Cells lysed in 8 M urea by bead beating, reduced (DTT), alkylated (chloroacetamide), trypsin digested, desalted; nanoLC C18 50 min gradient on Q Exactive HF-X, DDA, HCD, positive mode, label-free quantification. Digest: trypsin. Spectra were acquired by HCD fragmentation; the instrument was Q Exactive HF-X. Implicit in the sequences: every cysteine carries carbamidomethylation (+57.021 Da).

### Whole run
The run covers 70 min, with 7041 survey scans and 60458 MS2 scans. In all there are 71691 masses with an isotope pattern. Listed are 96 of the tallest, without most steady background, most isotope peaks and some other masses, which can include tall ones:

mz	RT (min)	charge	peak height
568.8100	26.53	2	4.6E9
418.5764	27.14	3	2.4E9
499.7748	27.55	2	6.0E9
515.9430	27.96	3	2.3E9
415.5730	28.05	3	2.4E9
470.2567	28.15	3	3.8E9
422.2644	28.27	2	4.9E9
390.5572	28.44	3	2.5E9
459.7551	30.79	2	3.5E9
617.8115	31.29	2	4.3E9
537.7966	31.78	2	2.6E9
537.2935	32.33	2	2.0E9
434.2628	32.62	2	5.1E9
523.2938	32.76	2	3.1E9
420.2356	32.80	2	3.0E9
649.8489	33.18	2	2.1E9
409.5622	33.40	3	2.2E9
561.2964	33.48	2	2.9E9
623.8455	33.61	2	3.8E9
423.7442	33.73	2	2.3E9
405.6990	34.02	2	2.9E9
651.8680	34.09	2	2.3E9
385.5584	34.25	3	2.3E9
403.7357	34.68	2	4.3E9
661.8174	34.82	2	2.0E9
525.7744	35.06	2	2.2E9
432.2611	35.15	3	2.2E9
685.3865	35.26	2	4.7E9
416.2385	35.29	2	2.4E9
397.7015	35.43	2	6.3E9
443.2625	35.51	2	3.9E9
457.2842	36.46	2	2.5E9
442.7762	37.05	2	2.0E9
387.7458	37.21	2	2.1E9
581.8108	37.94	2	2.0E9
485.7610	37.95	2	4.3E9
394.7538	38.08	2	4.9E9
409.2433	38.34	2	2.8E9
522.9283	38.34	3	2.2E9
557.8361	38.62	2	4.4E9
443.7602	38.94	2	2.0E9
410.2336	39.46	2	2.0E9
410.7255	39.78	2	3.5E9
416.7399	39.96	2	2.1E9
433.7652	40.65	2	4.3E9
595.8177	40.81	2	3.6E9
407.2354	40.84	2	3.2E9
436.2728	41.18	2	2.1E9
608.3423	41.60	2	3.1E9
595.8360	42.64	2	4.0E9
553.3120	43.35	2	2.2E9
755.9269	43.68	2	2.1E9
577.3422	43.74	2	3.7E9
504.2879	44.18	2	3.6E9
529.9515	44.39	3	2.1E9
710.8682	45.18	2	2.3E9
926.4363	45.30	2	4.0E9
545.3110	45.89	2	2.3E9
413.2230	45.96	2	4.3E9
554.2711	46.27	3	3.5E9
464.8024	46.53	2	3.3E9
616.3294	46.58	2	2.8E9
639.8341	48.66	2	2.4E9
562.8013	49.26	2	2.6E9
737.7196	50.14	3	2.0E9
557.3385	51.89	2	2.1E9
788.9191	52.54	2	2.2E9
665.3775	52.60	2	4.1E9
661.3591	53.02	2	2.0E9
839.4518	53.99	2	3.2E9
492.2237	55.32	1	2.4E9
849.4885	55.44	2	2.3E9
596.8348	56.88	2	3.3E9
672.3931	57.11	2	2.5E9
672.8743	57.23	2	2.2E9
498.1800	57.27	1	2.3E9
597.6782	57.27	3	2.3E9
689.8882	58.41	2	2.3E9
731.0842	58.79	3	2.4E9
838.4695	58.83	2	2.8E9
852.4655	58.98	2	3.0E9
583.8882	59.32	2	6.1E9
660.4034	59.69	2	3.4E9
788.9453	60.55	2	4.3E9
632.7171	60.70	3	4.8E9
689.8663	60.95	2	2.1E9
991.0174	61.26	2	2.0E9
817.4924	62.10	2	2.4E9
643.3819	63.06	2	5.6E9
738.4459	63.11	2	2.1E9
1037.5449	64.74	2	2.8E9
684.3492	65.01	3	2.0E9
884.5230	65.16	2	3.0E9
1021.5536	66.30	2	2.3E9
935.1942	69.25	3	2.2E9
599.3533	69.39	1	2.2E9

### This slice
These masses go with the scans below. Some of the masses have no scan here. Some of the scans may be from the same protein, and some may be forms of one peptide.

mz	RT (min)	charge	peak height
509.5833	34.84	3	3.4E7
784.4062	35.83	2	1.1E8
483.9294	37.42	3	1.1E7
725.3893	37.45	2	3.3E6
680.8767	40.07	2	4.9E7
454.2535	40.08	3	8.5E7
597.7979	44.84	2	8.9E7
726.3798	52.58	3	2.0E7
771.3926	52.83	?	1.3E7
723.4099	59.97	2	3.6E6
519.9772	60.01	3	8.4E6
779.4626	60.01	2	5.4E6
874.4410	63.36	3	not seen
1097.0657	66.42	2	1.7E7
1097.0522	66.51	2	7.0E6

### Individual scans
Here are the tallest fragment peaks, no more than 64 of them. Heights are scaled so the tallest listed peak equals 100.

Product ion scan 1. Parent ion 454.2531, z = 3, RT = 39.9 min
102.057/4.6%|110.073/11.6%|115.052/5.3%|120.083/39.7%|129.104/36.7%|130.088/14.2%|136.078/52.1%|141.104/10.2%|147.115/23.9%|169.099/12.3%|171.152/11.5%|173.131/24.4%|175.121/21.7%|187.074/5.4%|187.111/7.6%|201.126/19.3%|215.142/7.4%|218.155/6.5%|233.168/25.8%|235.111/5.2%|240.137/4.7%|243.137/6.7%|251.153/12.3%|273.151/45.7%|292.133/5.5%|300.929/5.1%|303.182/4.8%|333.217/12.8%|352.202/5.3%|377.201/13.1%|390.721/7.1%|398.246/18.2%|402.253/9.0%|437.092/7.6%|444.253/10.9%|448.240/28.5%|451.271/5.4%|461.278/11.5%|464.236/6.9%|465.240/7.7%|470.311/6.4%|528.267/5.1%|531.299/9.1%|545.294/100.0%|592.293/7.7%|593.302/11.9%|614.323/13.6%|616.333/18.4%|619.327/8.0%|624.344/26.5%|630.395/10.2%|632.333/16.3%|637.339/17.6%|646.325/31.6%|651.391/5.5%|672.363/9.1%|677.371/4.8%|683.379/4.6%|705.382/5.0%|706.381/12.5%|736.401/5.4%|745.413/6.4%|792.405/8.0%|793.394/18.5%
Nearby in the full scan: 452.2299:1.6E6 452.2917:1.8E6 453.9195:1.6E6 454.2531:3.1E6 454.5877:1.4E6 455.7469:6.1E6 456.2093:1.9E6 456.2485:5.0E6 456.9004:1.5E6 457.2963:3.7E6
Best match: SKDITSIAPAMAR
Confidence: 99%
From: Pyruvate carboxylase (CNY62_02285, A0A1D2LTM3)
Peak annotations:
102.057/4.6% "?"|110.073/11.6% "?"|115.052/5.3% "?"|120.083/39.7% "?"|129.104/36.7% "?"|130.088/14.2% "?"|136.078/52.1% "?"|141.104/10.2% "?"|147.115/23.9% "?"|169.099/12.3% "?"|171.152/11.5% "?"|173.131/24.4% "?"|175.121/21.7% "y1"|187.074/5.4% "?"|187.111/7.6% "?"|201.126/19.3% "?"|215.142/7.4% "?"|218.155/6.5% "?"|233.168/25.8% "?"|235.111/5.2% "?"|240.137/4.7% "int APA"|243.137/6.7% "?"|251.153/12.3% "?"|273.151/45.7% "b5++"|292.133/5.5% "?"|300.929/5.1% "?"|303.182/4.8% "?"|333.217/12.8% "?"|352.202/5.3% "?"|377.201/13.1% "y3"|390.721/7.1% "?"|398.246/18.2% "?"|402.253/9.0% "?"|437.092/7.6% "?"|444.253/10.9% "b4"|448.240/28.5% "y4"|451.271/5.4% "?"|461.278/11.5% "?"|464.236/6.9% "?"|465.240/7.7% "?"|470.311/6.4% "?"|528.267/5.1% "b5-NH3"|531.299/9.1% "?"|545.294/100.0% "b5"|592.293/7.7% "?"|593.302/11.9% "?"|614.323/13.6% "b6-H2O"|616.333/18.4% "y6"|619.327/8.0% "?"|624.344/26.5% "?"|630.395/10.2% "?"|632.333/16.3% "b6"|637.339/17.6% "y12++"|646.325/31.6% "?"|651.391/5.5% "?"|672.363/9.1% "?"|677.371/4.8% "?"|683.379/4.6% "?"|705.382/5.0% "?"|706.381/12.5% "?"|736.401/5.4% "?"|745.413/6.4% "b7"|792.405/8.0% "?"|793.394/18.5% "?"

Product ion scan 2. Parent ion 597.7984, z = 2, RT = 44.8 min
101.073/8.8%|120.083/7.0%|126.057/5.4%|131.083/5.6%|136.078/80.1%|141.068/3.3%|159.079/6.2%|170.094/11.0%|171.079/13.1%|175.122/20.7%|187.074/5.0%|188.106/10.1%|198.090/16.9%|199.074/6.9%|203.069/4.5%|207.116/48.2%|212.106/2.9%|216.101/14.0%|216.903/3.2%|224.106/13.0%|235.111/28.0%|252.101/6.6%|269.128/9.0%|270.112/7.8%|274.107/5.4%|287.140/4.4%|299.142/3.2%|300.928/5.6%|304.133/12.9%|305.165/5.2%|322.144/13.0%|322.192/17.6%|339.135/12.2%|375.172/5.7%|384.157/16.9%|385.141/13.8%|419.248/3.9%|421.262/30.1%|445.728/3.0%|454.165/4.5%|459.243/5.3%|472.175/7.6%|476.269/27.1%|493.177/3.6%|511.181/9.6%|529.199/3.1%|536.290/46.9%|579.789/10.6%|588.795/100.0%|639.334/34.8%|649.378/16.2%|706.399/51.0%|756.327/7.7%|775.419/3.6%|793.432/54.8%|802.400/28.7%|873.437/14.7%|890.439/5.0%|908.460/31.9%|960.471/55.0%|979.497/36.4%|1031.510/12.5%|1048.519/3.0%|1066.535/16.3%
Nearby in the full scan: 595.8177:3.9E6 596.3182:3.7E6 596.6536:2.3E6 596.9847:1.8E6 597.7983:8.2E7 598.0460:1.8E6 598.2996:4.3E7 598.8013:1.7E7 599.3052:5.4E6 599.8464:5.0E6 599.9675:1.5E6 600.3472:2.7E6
Best match: QSADSGIDVFR
Confidence: 99%
From: Pyruvate carboxylase (CNY62_02285, A0A1D2LTM3)
Peak annotations:
101.073/8.8% "a1"|120.083/7.0% "immonium F"|126.057/5.4% "?"|131.083/5.6% "int SA-CO"|136.078/80.1% "?"|141.068/3.3% "int SA-H2O"|159.079/6.2% "int SA"|170.094/11.0% "?"|171.079/13.1% "?"|175.122/20.7% "y1"|187.074/5.0% "int AD"|188.106/10.1% "a2"|198.090/16.9% "b2-H2O"|199.074/6.9% "b2-NH3"|203.069/4.5% "int DS"|207.116/48.2% "?"|212.106/2.9% "?"|216.101/14.0% "b2"|216.903/3.2% "?"|224.106/13.0% "?"|235.111/28.0% "?"|252.101/6.6% "?"|269.128/9.0% "b3-H2O"|270.112/7.8% "b3-NH3"|274.107/5.4% "int SAD"|287.140/4.4% "b3"|299.142/3.2% "?"|300.928/5.6% "?"|304.133/12.9% "?"|305.165/5.2% "y2-NH3"|322.144/13.0% "?"|322.192/17.6% "y2"|339.135/12.2% "?"|375.172/5.7% "?"|384.157/16.9% "b4-H2O"|385.141/13.8% "b4-NH3"|419.248/3.9% "?"|421.262/30.1% "y3"|445.728/3.0% "y8-H2O++"|454.165/4.5% "?"|459.243/5.3% "?"|472.175/7.6% "b5-NH3"|476.269/27.1% "?"|493.177/3.6% "?"|511.181/9.6% "?"|529.199/3.1% "b6-NH3"|536.290/46.9% "y4"|579.789/10.6% "?"|588.795/100.0% "p-H2O++"|639.334/34.8% "?"|649.378/16.2% "y5"|706.399/51.0% "y6"|756.327/7.7% "b8-H2O"|775.419/3.6% "y7-H2O"|793.432/54.8% "y7"|802.400/28.7% "?"|873.437/14.7% "?"|890.439/5.0% "?"|908.460/31.9% "y8"|960.471/55.0% "?"|979.497/36.4% "y9"|1031.510/12.5% "?"|1048.519/3.0% "y10-H2O"|1066.535/16.3% "y10"

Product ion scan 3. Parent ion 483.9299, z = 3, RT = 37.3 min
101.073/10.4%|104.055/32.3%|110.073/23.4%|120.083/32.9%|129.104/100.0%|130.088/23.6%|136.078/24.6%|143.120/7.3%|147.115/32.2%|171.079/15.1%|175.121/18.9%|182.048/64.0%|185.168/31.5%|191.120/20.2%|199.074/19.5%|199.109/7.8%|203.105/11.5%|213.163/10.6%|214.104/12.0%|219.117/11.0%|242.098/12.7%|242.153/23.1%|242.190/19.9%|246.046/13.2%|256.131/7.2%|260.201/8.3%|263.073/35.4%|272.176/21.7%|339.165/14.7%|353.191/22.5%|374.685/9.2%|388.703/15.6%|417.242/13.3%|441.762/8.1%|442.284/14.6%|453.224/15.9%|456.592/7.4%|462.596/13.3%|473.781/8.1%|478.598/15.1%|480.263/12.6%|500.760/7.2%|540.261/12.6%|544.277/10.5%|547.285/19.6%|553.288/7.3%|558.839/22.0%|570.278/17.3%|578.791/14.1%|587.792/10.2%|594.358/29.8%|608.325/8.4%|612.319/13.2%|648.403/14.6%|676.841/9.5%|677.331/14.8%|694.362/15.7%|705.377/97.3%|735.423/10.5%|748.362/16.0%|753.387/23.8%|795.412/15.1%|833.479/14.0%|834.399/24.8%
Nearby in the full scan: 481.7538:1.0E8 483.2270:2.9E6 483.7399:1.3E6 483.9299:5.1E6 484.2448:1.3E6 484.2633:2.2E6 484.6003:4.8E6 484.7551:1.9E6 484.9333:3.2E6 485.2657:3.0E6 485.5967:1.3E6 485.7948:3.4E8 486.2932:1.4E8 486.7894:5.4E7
Best match: DM(ox)AGILKPQAAYR
Confidence: 99%
From: Pyruvate carboxylase (CNY62_02285, A0A1D2LTM3)
Peak annotations:
101.073/10.4% "immonium Q"|104.055/32.3% "immonium M"|110.073/23.4% "?"|120.083/32.9% "?"|129.104/100.0% "?"|130.088/23.6% "?"|136.078/24.6% "immonium Y"|143.120/7.3% "?"|147.115/32.2% "?"|171.079/15.1% "?"|175.121/18.9% "y1"|182.048/64.0% "?"|185.168/31.5% "?"|191.120/20.2% "?"|199.074/19.5% "b2-CH4SO"|199.109/7.8% "?"|203.105/11.5% "?"|213.163/10.6% "?"|214.104/12.0% "?"|219.117/11.0% "?"|242.098/12.7% "?"|242.153/23.1% "int AGI"|242.190/19.9% "?"|246.046/13.2% "?"|256.131/7.2% "?"|260.201/8.3% "?"|263.073/35.4% "b2"|272.176/21.7% "?"|339.165/14.7% "?"|353.191/22.5% "y6++"|374.685/9.2% "?"|388.703/15.6% "?"|417.242/13.3% "y7++"|441.762/8.1% "?"|442.284/14.6% "?"|453.224/15.9% "?"|456.592/7.4% "?"|462.596/13.3% "p-CH4SO+++"|473.781/8.1% "y8++"|478.598/15.1% "?"|480.263/12.6% "y4"|500.760/7.2% "?"|540.261/12.6% "?"|544.277/10.5% "?"|547.285/19.6% "?"|553.288/7.3% "?"|558.839/22.0% "y10++"|570.278/17.3% "?"|578.791/14.1% "?"|587.792/10.2% "?"|594.358/29.8% "y11++"|608.325/8.4% "y5"|612.319/13.2% "?"|648.403/14.6% "?"|676.841/9.5% "?"|677.331/14.8% "?"|694.362/15.7% "?"|705.377/97.3% "y6"|735.423/10.5% "?"|748.362/16.0% "?"|753.387/23.8% "?"|795.412/15.1% "?"|833.479/14.0% "y7"|834.399/24.8% "?"

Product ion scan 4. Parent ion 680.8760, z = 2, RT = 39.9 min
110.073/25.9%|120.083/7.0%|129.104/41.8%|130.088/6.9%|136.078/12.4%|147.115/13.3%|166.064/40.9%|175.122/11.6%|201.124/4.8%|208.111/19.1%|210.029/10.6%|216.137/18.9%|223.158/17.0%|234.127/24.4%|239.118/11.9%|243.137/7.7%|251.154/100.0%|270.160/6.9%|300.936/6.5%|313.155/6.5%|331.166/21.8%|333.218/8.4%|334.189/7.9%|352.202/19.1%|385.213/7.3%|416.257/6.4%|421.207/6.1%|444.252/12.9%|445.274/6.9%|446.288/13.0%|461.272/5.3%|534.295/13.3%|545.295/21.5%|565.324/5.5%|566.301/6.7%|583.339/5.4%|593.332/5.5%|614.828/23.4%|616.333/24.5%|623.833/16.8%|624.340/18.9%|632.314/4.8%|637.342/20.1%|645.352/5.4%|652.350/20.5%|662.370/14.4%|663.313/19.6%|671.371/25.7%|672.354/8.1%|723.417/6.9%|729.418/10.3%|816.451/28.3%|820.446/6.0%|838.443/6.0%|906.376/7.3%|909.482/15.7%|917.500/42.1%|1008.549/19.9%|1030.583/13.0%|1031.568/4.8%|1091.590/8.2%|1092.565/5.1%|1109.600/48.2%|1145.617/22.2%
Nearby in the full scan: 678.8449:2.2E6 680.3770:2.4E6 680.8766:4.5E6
The same neutral mass as scan 1, in a different charge state and at about the same time. Shared peaks include that scan's b4, b5, y1 and y6.
Best match: SKDITSIAPAMAR
Confidence: 99%
From: Pyruvate carboxylase (CNY62_02285, A0A1D2LTM3)
Peak annotations:
110.073/25.9% "?"|120.083/7.0% "?"|129.104/41.8% "?"|130.088/6.9% "?"|136.078/12.4% "?"|147.115/13.3% "?"|166.064/40.9% "?"|175.122/11.6% "y1"|201.124/4.8% "?"|208.111/19.1% "?"|210.029/10.6% "?"|216.137/18.9% "b2"|223.158/17.0% "?"|234.127/24.4% "?"|239.118/11.9% "?"|243.137/7.7% "?"|251.154/100.0% "?"|270.160/6.9% "?"|300.936/6.5% "?"|313.155/6.5% "b3-H2O"|331.166/21.8% "b3"|333.218/8.4% "?"|334.189/7.9% "?"|352.202/19.1% "?"|385.213/7.3% "?"|416.257/6.4% "a4"|421.207/6.1% "?"|444.252/12.9% "b4"|445.274/6.9% "?"|446.288/13.0% "?"|461.272/5.3% "?"|534.295/13.3% "?"|545.295/21.5% "b5"|565.324/5.5% "?"|566.301/6.7% "?"|583.339/5.4% "?"|593.332/5.5% "?"|614.828/23.4% "?"|616.333/24.5% "y6"|623.833/16.8% "?"|624.340/18.9% "?"|632.314/4.8% "?"|637.342/20.1% "?"|645.352/5.4% "?"|652.350/20.5% "?"|662.370/14.4% "?"|663.313/19.6% "?"|671.371/25.7% "?"|672.354/8.1% "p-NH3++"|723.417/6.9% "?"|729.418/10.3% "y7"|816.451/28.3% "b8"|820.446/6.0% "?"|838.443/6.0% "?"|906.376/7.3% "?"|909.482/15.7% "?"|917.500/42.1% "y9"|1008.549/19.9% "?"|1030.583/13.0% "y10"|1031.568/4.8% "?"|1091.590/8.2% "?"|1092.565/5.1% "?"|1109.600/48.2% "?"|1145.617/22.2% "y11"
Likely co-fragmented peptide: IHTVADVYQSVK, charge 2, m/z 680.37; its peaks: y1 147.115, b2 251.154, y3 333.218, b3 352.202, y5 624.340, b6 637.342, y6 723.417, y7 838.443, y8 909.482, y9 1008.549, y10 1109.600

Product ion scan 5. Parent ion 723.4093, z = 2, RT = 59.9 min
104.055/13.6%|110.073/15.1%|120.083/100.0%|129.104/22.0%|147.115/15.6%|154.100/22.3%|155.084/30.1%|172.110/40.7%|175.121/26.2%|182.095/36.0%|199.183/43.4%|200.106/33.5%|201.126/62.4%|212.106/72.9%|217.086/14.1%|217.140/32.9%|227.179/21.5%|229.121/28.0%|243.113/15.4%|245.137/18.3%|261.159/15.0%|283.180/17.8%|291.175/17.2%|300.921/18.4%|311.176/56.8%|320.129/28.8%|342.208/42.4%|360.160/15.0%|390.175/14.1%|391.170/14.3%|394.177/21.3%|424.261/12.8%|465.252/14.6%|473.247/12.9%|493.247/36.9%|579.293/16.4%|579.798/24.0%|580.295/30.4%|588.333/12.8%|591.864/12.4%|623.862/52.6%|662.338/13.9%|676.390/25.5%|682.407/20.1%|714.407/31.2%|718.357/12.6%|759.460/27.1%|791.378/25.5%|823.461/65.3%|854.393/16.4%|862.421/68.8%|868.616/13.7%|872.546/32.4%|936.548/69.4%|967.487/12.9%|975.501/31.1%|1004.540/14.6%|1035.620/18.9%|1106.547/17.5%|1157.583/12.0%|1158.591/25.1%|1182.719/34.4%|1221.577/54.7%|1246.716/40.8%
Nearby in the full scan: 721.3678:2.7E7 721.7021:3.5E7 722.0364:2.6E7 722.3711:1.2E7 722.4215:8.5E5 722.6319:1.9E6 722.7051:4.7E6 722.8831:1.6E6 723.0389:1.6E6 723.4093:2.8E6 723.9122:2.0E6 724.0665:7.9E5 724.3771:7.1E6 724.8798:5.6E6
Best match: QAPNVLFQM(ox)LLR
Confidence: 99%
From: Pyruvate carboxylase (CNY62_02285, A0A1D2LTM3)
Peak annotations:
104.055/13.6% "immonium M"|110.073/15.1% "?"|120.083/100.0% "immonium F"|129.104/22.0% "?"|147.115/15.6% "?"|154.100/22.3% "?"|155.084/30.1% "?"|172.110/40.7% "a2"|175.121/26.2% "y1"|182.095/36.0% "b2-H2O"|199.183/43.4% "?"|200.106/33.5% "b2"|201.126/62.4% "?"|212.106/72.9% "?"|217.086/14.1% "?"|217.140/32.9% "?"|227.179/21.5% "?"|229.121/28.0% "?"|243.113/15.4% "?"|245.137/18.3% "?"|261.159/15.0% "?"|283.180/17.8% "?"|291.175/17.2% "?"|300.921/18.4% "?"|311.176/56.8% "int PNV"|320.129/28.8% "?"|342.208/42.4% "?"|360.160/15.0% "?"|390.175/14.1% "?"|391.170/14.3% "?"|394.177/21.3% "b4-NH3"|424.261/12.8% "int PNVL"|465.252/14.6% "?"|473.247/12.9% "?"|493.247/36.9% "b5-NH3"|579.293/16.4% "?"|579.798/24.0% "?"|580.295/30.4% "?"|588.333/12.8% "?"|591.864/12.4% "y10-CH4SO++"|623.862/52.6% "y10++"|662.338/13.9% "?"|676.390/25.5% "y5"|682.407/20.1% "?"|714.407/31.2% "p-H2O++"|718.357/12.6% "?"|759.460/27.1% "y6-CH4SO"|791.378/25.5% "?"|823.461/65.3% "y6"|854.393/16.4% "?"|862.421/68.8% "?"|868.616/13.7% "?"|872.546/32.4% "y7-CH4SO"|936.548/69.4% "y7"|967.487/12.9% "?"|975.501/31.1% "?"|1004.540/14.6% "?"|1035.620/18.9% "y8"|1106.547/17.5% "?"|1157.583/12.0% "?"|1158.591/25.1% "?"|1182.719/34.4% "y10-CH4SO"|1221.577/54.7% "?"|1246.716/40.8% "y10"
Likely co-fragmented peptide: ILDMLAEELNMR, charge 2, m/z 724.38; its peaks: b2 227.179, b3 342.208, b4 473.247, y5 662.338, y6 791.378, y7 862.421, y8 975.501, y9 1106.547, y10 1221.577

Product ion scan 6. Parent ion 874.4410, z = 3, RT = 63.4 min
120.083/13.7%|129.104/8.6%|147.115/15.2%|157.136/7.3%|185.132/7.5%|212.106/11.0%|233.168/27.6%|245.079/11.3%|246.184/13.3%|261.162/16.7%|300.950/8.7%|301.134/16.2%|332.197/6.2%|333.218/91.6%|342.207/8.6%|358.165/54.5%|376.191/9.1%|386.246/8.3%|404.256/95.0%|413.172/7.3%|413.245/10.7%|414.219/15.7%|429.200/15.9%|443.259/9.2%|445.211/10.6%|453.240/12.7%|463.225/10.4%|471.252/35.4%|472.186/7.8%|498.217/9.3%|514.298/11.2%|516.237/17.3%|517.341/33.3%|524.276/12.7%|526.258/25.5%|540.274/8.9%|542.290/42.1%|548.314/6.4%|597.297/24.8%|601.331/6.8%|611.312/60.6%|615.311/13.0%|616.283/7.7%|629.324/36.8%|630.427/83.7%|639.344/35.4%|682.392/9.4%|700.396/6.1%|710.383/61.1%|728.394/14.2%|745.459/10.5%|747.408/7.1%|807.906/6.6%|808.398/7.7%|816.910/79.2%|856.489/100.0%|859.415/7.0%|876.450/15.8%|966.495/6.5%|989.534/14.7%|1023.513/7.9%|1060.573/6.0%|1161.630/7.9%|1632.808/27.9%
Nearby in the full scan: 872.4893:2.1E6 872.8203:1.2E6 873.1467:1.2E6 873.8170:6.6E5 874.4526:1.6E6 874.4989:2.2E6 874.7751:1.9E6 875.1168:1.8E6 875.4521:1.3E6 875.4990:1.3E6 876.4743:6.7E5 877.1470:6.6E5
Best match: IFDSLNWIPNMETAIEATKDANK
Confidence: 90%
From: Pyruvate carboxylase (CNY62_02285, A0A1D2LTM3)
Peak annotations:
120.083/13.7% "immonium F"|129.104/8.6% "y1-H2O"|147.115/15.2% "y1"|157.136/7.3% "?"|185.132/7.5% "?"|212.106/11.0% "?"|233.168/27.6% "a2"|245.079/11.3% "?"|246.184/13.3% "?"|261.162/16.7% "b2"|300.950/8.7% "?"|301.134/16.2% "?"|332.197/6.2% "y3"|333.218/91.6% "?"|342.207/8.6% "?"|358.165/54.5% "?"|376.191/9.1% "b3"|386.246/8.3% "?"|404.256/95.0% "?"|413.172/7.3% "?"|413.245/10.7% "?"|414.219/15.7% "int LNW"|429.200/15.9% "?"|443.259/9.2% "?"|445.211/10.6% "b4-H2O"|453.240/12.7% "?"|463.225/10.4% "b4"|471.252/35.4% "?"|472.186/7.8% "?"|498.217/9.3% "?"|514.298/11.2% "?"|516.237/17.3% "?"|517.341/33.3% "?"|524.276/12.7% "?"|526.258/25.5% "?"|540.274/8.9% "?"|542.290/42.1% "?"|548.314/6.4% "?"|597.297/24.8% "?"|601.331/6.8% "?"|611.312/60.6% "?"|615.311/13.0% "?"|616.283/7.7% "?"|629.324/36.8% "?"|630.427/83.7% "?"|639.344/35.4% "?"|682.392/9.4% "?"|700.396/6.1% "?"|710.383/61.1% "?"|728.394/14.2% "?"|745.459/10.5% "?"|747.408/7.1% "y7"|807.906/6.6% "y15-H2O++"|808.398/7.7% "y15-NH3++"|816.910/79.2% "y15++"|856.489/100.0% "?"|859.415/7.0% "b7-NH3"|876.450/15.8% "y8"|966.495/6.5% "y17++"|989.534/14.7% "y9"|1023.513/7.9% "y18++"|1060.573/6.0% "y10"|1161.630/7.9% "y11"|1632.808/27.9% "y15"

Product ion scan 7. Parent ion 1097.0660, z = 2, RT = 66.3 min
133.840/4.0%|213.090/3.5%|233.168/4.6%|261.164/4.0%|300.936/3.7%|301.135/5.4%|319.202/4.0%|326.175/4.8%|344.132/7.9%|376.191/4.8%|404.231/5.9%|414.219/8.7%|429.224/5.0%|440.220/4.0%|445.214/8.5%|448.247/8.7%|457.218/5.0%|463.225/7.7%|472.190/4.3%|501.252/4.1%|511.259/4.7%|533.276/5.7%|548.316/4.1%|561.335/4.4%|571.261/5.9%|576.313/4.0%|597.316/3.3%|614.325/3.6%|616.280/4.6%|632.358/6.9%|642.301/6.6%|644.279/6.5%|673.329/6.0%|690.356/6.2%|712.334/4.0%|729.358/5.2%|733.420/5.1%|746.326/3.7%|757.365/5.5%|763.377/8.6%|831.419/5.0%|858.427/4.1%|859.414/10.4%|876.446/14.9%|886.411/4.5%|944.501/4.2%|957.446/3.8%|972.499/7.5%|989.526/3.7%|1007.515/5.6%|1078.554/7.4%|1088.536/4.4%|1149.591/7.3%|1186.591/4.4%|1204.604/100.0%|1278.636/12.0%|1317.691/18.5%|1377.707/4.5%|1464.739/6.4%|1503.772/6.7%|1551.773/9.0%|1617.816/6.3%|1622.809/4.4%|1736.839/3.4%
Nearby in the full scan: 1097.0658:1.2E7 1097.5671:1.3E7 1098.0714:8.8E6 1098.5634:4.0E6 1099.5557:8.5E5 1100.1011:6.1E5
Compared with scan 6, this peptide measures about 428.18 Da lighter. Recurring here: scan 6's b2, b3 and b4. Moved by the same mass: scan 6's y15 to 1204.604 (y11 here).
Best match: IFDSLNWIPNMETAIEATK
Confidence: 99%
From: Pyruvate carboxylase (CNY62_02285, A0A1D2LTM3)
Peak annotations:
133.840/4.0% "?"|213.090/3.5% "?"|233.168/4.6% "a2"|261.164/4.0% "b2"|300.936/3.7% "?"|301.135/5.4% "int NW"|319.202/4.0% "y3"|326.175/4.8% "?"|344.132/7.9% "?"|376.191/4.8% "b3"|404.231/5.9% "?"|414.219/8.7% "int LNW"|429.224/5.0% "?"|440.220/4.0% "?"|445.214/8.5% "b4-H2O"|448.247/8.7% "y4"|457.218/5.0% "?"|463.225/7.7% "b4"|472.190/4.3% "int PNME"|501.252/4.1% "int SLNW"|511.259/4.7% "?"|533.276/5.7% "?"|548.316/4.1% "a5"|561.335/4.4% "y5"|571.261/5.9% "?"|576.313/4.0% "b5"|597.316/3.3% "?"|614.325/3.6% "?"|616.280/4.6% "?"|632.358/6.9% "?"|642.301/6.6% "?"|644.279/6.5% "int PNMETA"|673.329/6.0% "b6-NH3"|690.356/6.2% "b6"|712.334/4.0% "?"|729.358/5.2% "?"|733.420/5.1% "y7"|746.326/3.7% "?"|757.365/5.5% "?"|763.377/8.6% "?"|831.419/5.0% "?"|858.427/4.1% "b7-H2O"|859.414/10.4% "b7-NH3"|876.446/14.9% "?"|886.411/4.5% "?"|944.501/4.2% "?"|957.446/3.8% "?"|972.499/7.5% "b8-NH3"|989.526/3.7% "b8"|1007.515/5.6% "?"|1078.554/7.4% "?"|1088.536/4.4% "?"|1149.591/7.3% "?"|1186.591/4.4% "y11-H2O"|1204.604/100.0% "y11"|1278.636/12.0% "?"|1317.691/18.5% "y12"|1377.707/4.5% "?"|1464.739/6.4% "?"|1503.772/6.7% "y13"|1551.773/9.0% "?"|1617.816/6.3% "y14"|1622.809/4.4% "?"|1736.839/3.4% "?"
Likely co-fragmented peptide: MPDLNASSVEAAMLMVEGTAR, charge 2, m/z 1097.03; its peaks: b3 344.132, y4 404.231, b4 457.218, y5 533.276, b5 571.261, b6 642.301, y9 1007.515, y10 1078.554, y11 1149.591, y12 1278.636, y13 1377.707, y14 1464.739, y15 1551.773, y16 1622.809

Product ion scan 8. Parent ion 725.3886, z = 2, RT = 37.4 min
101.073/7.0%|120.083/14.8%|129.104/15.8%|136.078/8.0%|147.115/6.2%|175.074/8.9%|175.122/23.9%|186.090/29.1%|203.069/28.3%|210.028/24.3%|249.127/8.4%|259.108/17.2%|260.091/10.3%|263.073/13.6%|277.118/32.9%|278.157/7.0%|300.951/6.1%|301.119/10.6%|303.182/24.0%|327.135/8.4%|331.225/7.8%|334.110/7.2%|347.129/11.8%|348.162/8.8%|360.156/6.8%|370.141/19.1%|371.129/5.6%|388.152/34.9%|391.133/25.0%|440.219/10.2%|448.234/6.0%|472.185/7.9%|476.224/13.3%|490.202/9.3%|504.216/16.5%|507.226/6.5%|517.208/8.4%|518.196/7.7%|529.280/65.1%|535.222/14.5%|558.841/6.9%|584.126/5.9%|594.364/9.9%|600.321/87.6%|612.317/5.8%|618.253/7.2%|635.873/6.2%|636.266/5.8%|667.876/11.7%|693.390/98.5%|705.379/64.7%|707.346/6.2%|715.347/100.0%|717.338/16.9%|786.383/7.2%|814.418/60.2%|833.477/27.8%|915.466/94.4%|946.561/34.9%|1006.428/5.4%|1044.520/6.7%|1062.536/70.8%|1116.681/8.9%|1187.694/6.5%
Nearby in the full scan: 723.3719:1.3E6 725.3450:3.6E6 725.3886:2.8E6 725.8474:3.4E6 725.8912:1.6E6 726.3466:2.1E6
The same neutral mass as scan 3, at another charge and at about the same time. Recurring here: scan 3's b2, y1, y6, y7, y10++ and y11++.
Best match: DM(ox)AGILKPQAAYR
Confidence: 99%
From: Pyruvate carboxylase (CNY62_02285, A0A1D2LTM3)
Peak annotations:
101.073/7.0% "immonium Q"|120.083/14.8% "?"|129.104/15.8% "?"|136.078/8.0% "immonium Y"|147.115/6.2% "?"|175.074/8.9% "?"|175.122/23.9% "y1"|186.090/29.1% "?"|203.069/28.3% "?"|210.028/24.3% "?"|249.127/8.4% "?"|259.108/17.2% "?"|260.091/10.3% "?"|263.073/13.6% "b2"|277.118/32.9% "?"|278.157/7.0% "?"|300.951/6.1% "?"|301.119/10.6% "?"|303.182/24.0% "?"|327.135/8.4% "b4-CH4SO"|331.225/7.8% "?"|334.110/7.2% "b3"|347.129/11.8% "?"|348.162/8.8% "?"|360.156/6.8% "?"|370.141/19.1% "?"|371.129/5.6% "?"|388.152/34.9% "?"|391.133/25.0% "b4"|440.219/10.2% "b5-CH4SO"|448.234/6.0% "?"|472.185/7.9% "?"|476.224/13.3% "a5"|490.202/9.3% "?"|504.216/16.5% "b5"|507.226/6.5% "?"|517.208/8.4% "?"|518.196/7.7% "?"|529.280/65.1% "?"|535.222/14.5% "?"|558.841/6.9% "y10++"|584.126/5.9% "?"|594.364/9.9% "y11++"|600.321/87.6% "?"|612.317/5.8% "?"|618.253/7.2% "?"|635.873/6.2% "y12-CH4SO++"|636.266/5.8% "?"|667.876/11.7% "y12++"|693.390/98.5% "p-CH4SO++"|705.379/64.7% "y6"|707.346/6.2% "?"|715.347/100.0% "?"|717.338/16.9% "?"|786.383/7.2% "?"|814.418/60.2% "?"|833.477/27.8% "y7"|915.466/94.4% "?"|946.561/34.9% "y8"|1006.428/5.4% "?"|1044.520/6.7% "?"|1062.536/70.8% "?"|1116.681/8.9% "y10"|1187.694/6.5% "y11"
Likely co-fragmented peptide: SDGQFTVDAPEQR, charge 2, m/z 725.34; its peaks: b2 203.069, b3 260.091, y2 303.182, b4 388.152, y4 529.280, b5 535.222, y5 600.321, b6 636.266, y6 715.347, y7 814.418, y8 915.466, y9 1062.536

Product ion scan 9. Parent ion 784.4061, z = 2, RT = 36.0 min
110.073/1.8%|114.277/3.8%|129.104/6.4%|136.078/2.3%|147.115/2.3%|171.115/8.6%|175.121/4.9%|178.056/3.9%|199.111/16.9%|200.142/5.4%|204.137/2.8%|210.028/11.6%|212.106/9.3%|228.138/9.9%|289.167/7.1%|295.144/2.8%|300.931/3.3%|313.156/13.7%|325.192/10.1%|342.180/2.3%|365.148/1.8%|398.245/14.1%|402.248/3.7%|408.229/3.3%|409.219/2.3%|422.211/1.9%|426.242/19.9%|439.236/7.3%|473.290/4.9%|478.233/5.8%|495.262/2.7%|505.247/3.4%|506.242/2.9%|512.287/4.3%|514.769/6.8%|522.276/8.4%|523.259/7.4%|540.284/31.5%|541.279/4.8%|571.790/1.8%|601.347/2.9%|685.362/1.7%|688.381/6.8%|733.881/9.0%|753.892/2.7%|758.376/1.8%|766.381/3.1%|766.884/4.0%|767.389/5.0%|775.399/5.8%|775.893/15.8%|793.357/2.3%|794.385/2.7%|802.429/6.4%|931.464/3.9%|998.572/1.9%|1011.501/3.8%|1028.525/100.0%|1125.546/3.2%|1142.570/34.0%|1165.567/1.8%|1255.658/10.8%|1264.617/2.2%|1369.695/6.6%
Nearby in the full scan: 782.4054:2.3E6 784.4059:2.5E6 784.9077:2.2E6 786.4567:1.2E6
Best match: TPNLNPENSQAINR
Confidence: 99%
From: Pyruvate carboxylase (CNY62_02285, A0A1D2LTM3)
Peak annotations:
110.073/1.8% "?"|114.277/3.8% "?"|129.104/6.4% "?"|136.078/2.3% "?"|147.115/2.3% "?"|171.115/8.6% "a2"|175.121/4.9% "y1"|178.056/3.9% "?"|199.111/16.9% "b2"|200.142/5.4% "int NL-CO"|204.137/2.8% "?"|210.028/11.6% "?"|212.106/9.3% "int PN"|228.138/9.9% "int NL"|289.167/7.1% "y2"|295.144/2.8% "b3-H2O"|300.931/3.3% "?"|313.156/13.7% "b3"|325.192/10.1% "int PNL"|342.180/2.3% "int NLN"|365.148/1.8% "?"|398.245/14.1% "a4"|402.248/3.7% "y3"|408.229/3.3% "b4-H2O"|409.219/2.3% "b4-NH3"|422.211/1.9% "?"|426.242/19.9% "b4"|439.236/7.3% "int PNLN"|473.290/4.9% "y4"|478.233/5.8% "?"|495.262/2.7% "?"|505.247/3.4% "?"|506.242/2.9% "?"|512.287/4.3% "a5"|514.769/6.8% "y9++"|522.276/8.4% "b5-H2O"|523.259/7.4% "b5-NH3"|540.284/31.5% "b5"|541.279/4.8% "?"|571.790/1.8% "y10++"|601.347/2.9% "y5"|685.362/1.7% "y12++"|688.381/6.8% "y6"|733.881/9.0% "y13++"|753.892/2.7% "?"|758.376/1.8% "?"|766.381/3.1% "b7"|766.884/4.0% "?"|767.389/5.0% "?"|775.399/5.8% "p-H2O++"|775.893/15.8% "p-NH3++"|793.357/2.3% "?"|794.385/2.7% "?"|802.429/6.4% "y7"|931.464/3.9% "y8"|998.572/1.9% "?"|1011.501/3.8% "y9-NH3"|1028.525/100.0% "y9"|1125.546/3.2% "y10-NH3"|1142.570/34.0% "y10"|1165.567/1.8% "?"|1255.658/10.8% "y11"|1264.617/2.2% "?"|1369.695/6.6% "y12"

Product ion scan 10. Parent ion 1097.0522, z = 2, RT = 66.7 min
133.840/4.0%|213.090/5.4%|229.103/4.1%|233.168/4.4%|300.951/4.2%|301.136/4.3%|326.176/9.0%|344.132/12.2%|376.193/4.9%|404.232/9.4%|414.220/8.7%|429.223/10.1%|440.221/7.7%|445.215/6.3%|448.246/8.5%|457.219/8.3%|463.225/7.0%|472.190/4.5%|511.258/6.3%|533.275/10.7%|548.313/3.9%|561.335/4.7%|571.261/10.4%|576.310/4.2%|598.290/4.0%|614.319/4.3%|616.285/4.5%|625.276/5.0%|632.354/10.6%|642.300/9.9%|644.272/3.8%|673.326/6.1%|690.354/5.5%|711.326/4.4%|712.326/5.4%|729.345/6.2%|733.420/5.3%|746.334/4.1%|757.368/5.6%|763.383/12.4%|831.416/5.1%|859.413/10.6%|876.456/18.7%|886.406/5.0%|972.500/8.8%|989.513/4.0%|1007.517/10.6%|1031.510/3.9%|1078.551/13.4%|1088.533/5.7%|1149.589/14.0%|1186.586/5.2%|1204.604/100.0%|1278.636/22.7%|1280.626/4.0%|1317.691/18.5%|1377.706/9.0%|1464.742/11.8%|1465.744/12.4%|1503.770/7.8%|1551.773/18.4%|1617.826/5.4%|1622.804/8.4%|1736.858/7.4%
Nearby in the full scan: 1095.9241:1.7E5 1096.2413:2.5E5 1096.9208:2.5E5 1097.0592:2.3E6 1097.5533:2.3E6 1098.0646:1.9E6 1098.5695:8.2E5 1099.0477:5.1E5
The same precursor as scan 7 and at about the same time. Shared peaks include scan 7's b8, y4, y5, y7, y11, y12, y13 and y14.
Best match: IFDSLNWIPNMETAIEATK
Confidence: 90%
From: Pyruvate carboxylase (CNY62_02285, A0A1D2LTM3)
Peak annotations:
133.840/4.0% "?"|213.090/5.4% "?"|229.103/4.1% "?"|233.168/4.4% "a2"|300.951/4.2% "?"|301.136/4.3% "int NW"|326.176/9.0% "?"|344.132/12.2% "?"|376.193/4.9% "b3"|404.232/9.4% "?"|414.220/8.7% "int LNW"|429.223/10.1% "?"|440.221/7.7% "?"|445.215/6.3% "b4-H2O"|448.246/8.5% "y4"|457.219/8.3% "?"|463.225/7.0% "b4"|472.190/4.5% "int PNME"|511.258/6.3% "?"|533.275/10.7% "?"|548.313/3.9% "a5"|561.335/4.7% "y5"|571.261/10.4% "?"|576.310/4.2% "b5"|598.290/4.0% "?"|614.319/4.3% "?"|616.285/4.5% "?"|625.276/5.0% "?"|632.354/10.6% "?"|642.300/9.9% "?"|644.272/3.8% "?"|673.326/6.1% "b6-NH3"|690.354/5.5% "b6"|711.326/4.4% "?"|712.326/5.4% "?"|729.345/6.2% "?"|733.420/5.3% "y7"|746.334/4.1% "?"|757.368/5.6% "?"|763.383/12.4% "?"|831.416/5.1% "?"|859.413/10.6% "b7-NH3"|876.456/18.7% "?"|886.406/5.0% "?"|972.500/8.8% "b8-NH3"|989.513/4.0% "b8"|1007.517/10.6% "?"|1031.510/3.9% "y18-H2O++"|1078.551/13.4% "?"|1088.533/5.7% "?"|1149.589/14.0% "?"|1186.586/5.2% "y11-H2O"|1204.604/100.0% "y11"|1278.636/22.7% "?"|1280.626/4.0% "?"|1317.691/18.5% "y12"|1377.706/9.0% "?"|1464.742/11.8% "?"|1465.744/12.4% "?"|1503.770/7.8% "y13"|1551.773/18.4% "?"|1617.826/5.4% "y14"|1622.804/8.4% "?"|1736.858/7.4% "?"

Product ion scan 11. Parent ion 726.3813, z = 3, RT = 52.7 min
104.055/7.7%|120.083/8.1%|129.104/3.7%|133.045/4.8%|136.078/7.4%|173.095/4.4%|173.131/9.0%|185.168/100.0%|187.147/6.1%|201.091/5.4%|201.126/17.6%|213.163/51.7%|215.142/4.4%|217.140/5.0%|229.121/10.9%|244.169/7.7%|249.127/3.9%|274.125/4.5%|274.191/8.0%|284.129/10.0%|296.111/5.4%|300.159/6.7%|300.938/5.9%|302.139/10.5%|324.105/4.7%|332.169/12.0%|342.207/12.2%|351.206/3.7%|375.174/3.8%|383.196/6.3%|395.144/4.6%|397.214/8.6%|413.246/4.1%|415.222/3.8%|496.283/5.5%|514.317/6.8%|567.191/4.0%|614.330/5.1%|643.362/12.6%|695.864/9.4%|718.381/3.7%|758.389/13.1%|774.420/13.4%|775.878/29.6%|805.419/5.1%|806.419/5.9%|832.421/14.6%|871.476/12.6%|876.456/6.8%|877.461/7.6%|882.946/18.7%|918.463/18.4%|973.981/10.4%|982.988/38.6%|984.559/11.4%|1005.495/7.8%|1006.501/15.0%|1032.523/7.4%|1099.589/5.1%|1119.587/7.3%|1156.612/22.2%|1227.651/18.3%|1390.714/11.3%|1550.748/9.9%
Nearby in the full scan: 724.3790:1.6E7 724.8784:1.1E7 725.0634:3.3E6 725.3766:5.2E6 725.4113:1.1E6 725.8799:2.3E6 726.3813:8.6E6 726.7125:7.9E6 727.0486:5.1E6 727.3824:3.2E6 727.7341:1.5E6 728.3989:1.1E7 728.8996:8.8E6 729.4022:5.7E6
Best match: IVEATICYAGDILDENRPK
Confidence: 99%
From: Pyruvate carboxylase (CNY62_02285, A0A1D2LTM3)
Peak annotations:
104.055/7.7% "?"|120.083/8.1% "?"|129.104/3.7% "y1-H2O"|133.045/4.8% "immonium C(cam)"|136.078/7.4% "immonium Y"|173.095/4.4% "int AT"|173.131/9.0% "?"|185.168/100.0% "a2"|187.147/6.1% "int TI-CO"|201.091/5.4% "int EA"|201.126/17.6% "?"|213.163/51.7% "b2"|215.142/4.4% "int TI"|217.140/5.0% "?"|229.121/10.9% "int VE"|244.169/7.7% "y2"|249.127/3.9% "?"|274.125/4.5% "int IC"|274.191/8.0% "?"|284.129/10.0% "int EAT-H2O"|296.111/5.4% "int CY-CO"|300.159/6.7% "int VEA"|300.938/5.9% "?"|302.139/10.5% "int EAT"|324.105/4.7% "int CY"|332.169/12.0% "?"|342.207/12.2% "b3"|351.206/3.7% "?"|375.174/3.8% "int TIC"|383.196/6.3% "?"|395.144/4.6% "int CYA"|397.214/8.6% "?"|413.246/4.1% "b4"|415.222/3.8% "int EATI"|496.283/5.5% "b5-H2O"|514.317/6.8% "y4"|567.191/4.0% "?"|614.330/5.1% "y11++"|643.362/12.6% "y5"|695.864/9.4% "y12++"|718.381/3.7% "?"|758.389/13.1% "y6"|774.420/13.4% "?"|775.878/29.6% "y13++"|805.419/5.1% "?"|806.419/5.9% "?"|832.421/14.6% "y14++"|871.476/12.6% "y7"|876.456/6.8% "?"|877.461/7.6% "?"|882.946/18.7% "y15++"|918.463/18.4% "y16++"|973.981/10.4% "y17-H2O++"|982.988/38.6% "y17++"|984.559/11.4% "y8"|1005.495/7.8% "?"|1006.501/15.0% "?"|1032.523/7.4% "y18++"|1099.589/5.1% "y9"|1119.587/7.3% "?"|1156.612/22.2% "y10"|1227.651/18.3% "y11"|1390.714/11.3% "y12"|1550.748/9.9% "y13"
Likely co-fragmented peptide: SLMIEASSIEDVR, charge 2, m/z 725.38; its peaks: b2 201.126, y2 274.191, b3 332.169, y6 718.381, y7 805.419, y8 876.456, y9 1005.495

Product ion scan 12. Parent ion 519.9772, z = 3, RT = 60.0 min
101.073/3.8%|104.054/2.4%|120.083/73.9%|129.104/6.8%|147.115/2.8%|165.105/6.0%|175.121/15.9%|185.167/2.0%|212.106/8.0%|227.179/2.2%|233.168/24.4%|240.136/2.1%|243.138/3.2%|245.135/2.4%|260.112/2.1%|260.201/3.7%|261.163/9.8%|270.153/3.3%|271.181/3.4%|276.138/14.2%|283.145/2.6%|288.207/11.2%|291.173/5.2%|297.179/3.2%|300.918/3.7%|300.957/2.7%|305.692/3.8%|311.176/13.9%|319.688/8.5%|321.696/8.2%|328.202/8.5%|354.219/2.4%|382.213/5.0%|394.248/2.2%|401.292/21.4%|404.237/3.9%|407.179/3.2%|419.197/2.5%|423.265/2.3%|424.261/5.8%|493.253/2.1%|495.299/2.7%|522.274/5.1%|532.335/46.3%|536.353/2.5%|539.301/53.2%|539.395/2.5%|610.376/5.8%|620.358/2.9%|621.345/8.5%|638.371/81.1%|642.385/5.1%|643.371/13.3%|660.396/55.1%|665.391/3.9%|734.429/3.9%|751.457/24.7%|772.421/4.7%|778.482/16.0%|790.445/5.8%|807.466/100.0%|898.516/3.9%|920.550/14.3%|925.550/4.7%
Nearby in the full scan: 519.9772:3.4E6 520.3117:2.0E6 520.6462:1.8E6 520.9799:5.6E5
Best match: KQAPNVLFQMLLR
Confidence: 99%
From: Pyruvate carboxylase (CNY62_02285, A0A1D2LTM3)
Peak annotations:
101.073/3.8% "immonium Q"|104.054/2.4% "immonium M"|120.083/73.9% "immonium F"|129.104/6.8% "?"|147.115/2.8% "?"|165.105/6.0% "?"|175.121/15.9% "y1"|185.167/2.0% "?"|212.106/8.0% "int PN"|227.179/2.2% "int LL"|233.168/24.4% "int LF-CO"|240.136/2.1% "b2-NH3"|243.138/3.2% "?"|245.135/2.4% "int ML"|260.112/2.1% "int QM"|260.201/3.7% "?"|261.163/9.8% "int LF"|270.153/3.3% "b5++"|271.181/3.4% "y2-NH3"|276.138/14.2% "int FQ"|283.145/2.6% "int APN"|288.207/11.2% "y2"|291.173/5.2% "?"|297.179/3.2% "?"|300.918/3.7% "?"|300.957/2.7% "?"|305.692/3.8% "?"|311.176/13.9% "b3-NH3"|319.688/8.5% "b6++"|321.696/8.2% "?"|328.202/8.5% "b3"|354.219/2.4% "?"|382.213/5.0% "int APNV"|394.248/2.2% "?"|401.292/21.4% "y3"|404.237/3.9% "y6++"|407.179/3.2% "int FQM"|419.197/2.5% "?"|423.265/2.3% "?"|424.261/5.8% "int PNVL"|493.253/2.1% "?"|495.299/2.7% "?"|522.274/5.1% "b5-NH3"|532.335/46.3% "y4"|536.353/2.5% "?"|539.301/53.2% "b5"|539.395/2.5% "?"|610.376/5.8% "a6"|620.358/2.9% "b6-H2O"|621.345/8.5% "b6-NH3"|638.371/81.1% "b6"|642.385/5.1% "?"|643.371/13.3% "y5-NH3"|660.396/55.1% "y5"|665.391/3.9% "?"|734.429/3.9% "b7-NH3"|751.457/24.7% "b7"|772.421/4.7% "?"|778.482/16.0% "?"|790.445/5.8% "y6-NH3"|807.466/100.0% "y6"|898.516/3.9% "?"|920.550/14.3% "y7"|925.550/4.7% "?"

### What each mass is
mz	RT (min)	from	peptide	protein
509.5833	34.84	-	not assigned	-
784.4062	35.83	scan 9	TPNLNPENSQAINR	Pyruvate carboxylase (A0A1D2LTM3)
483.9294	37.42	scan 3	DM(ox)AGILKPQAAYR	Pyruvate carboxylase (A0A1D2LTM3)
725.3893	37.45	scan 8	DM(ox)AGILKPQAAYR	Pyruvate carboxylase (A0A1D2LTM3)
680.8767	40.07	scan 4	SKDITSIAPAMAR	Pyruvate carboxylase (A0A1D2LTM3)
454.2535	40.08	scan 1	SKDITSIAPAMAR	Pyruvate carboxylase (A0A1D2LTM3)
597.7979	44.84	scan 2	QSADSGIDVFR	Pyruvate carboxylase (A0A1D2LTM3)
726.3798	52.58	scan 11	IVEATICYAGDILDENRPK	Pyruvate carboxylase (A0A1D2LTM3)
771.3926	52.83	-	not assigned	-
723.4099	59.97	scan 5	QAPNVLFQM(ox)LLR	Pyruvate carboxylase (A0A1D2LTM3)
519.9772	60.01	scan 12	KQAPNVLFQMLLR	Pyruvate carboxylase (A0A1D2LTM3)
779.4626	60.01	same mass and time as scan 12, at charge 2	KQAPNVLFQMLLR	Pyruvate carboxylase (A0A1D2LTM3)
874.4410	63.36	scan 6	IFDSLNWIPNMETAIEATKDANK	Pyruvate carboxylase (A0A1D2LTM3)
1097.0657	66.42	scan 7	IFDSLNWIPNMETAIEATK	Pyruvate carboxylase (A0A1D2LTM3)
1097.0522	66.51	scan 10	IFDSLNWIPNMETAIEATK	Pyruvate carboxylase (A0A1D2LTM3)

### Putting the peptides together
- Scans 1, 2, 3, 4, 5, 6, 7, 8, 9, 10, 11 and 12: 9 peptides of Pyruvate carboxylase (CNY62_02285, A0A1D2LTM3). These scans cover residues 553-565, 601-613, 634-686, 711-723 and 791-804 of its 1144 residues.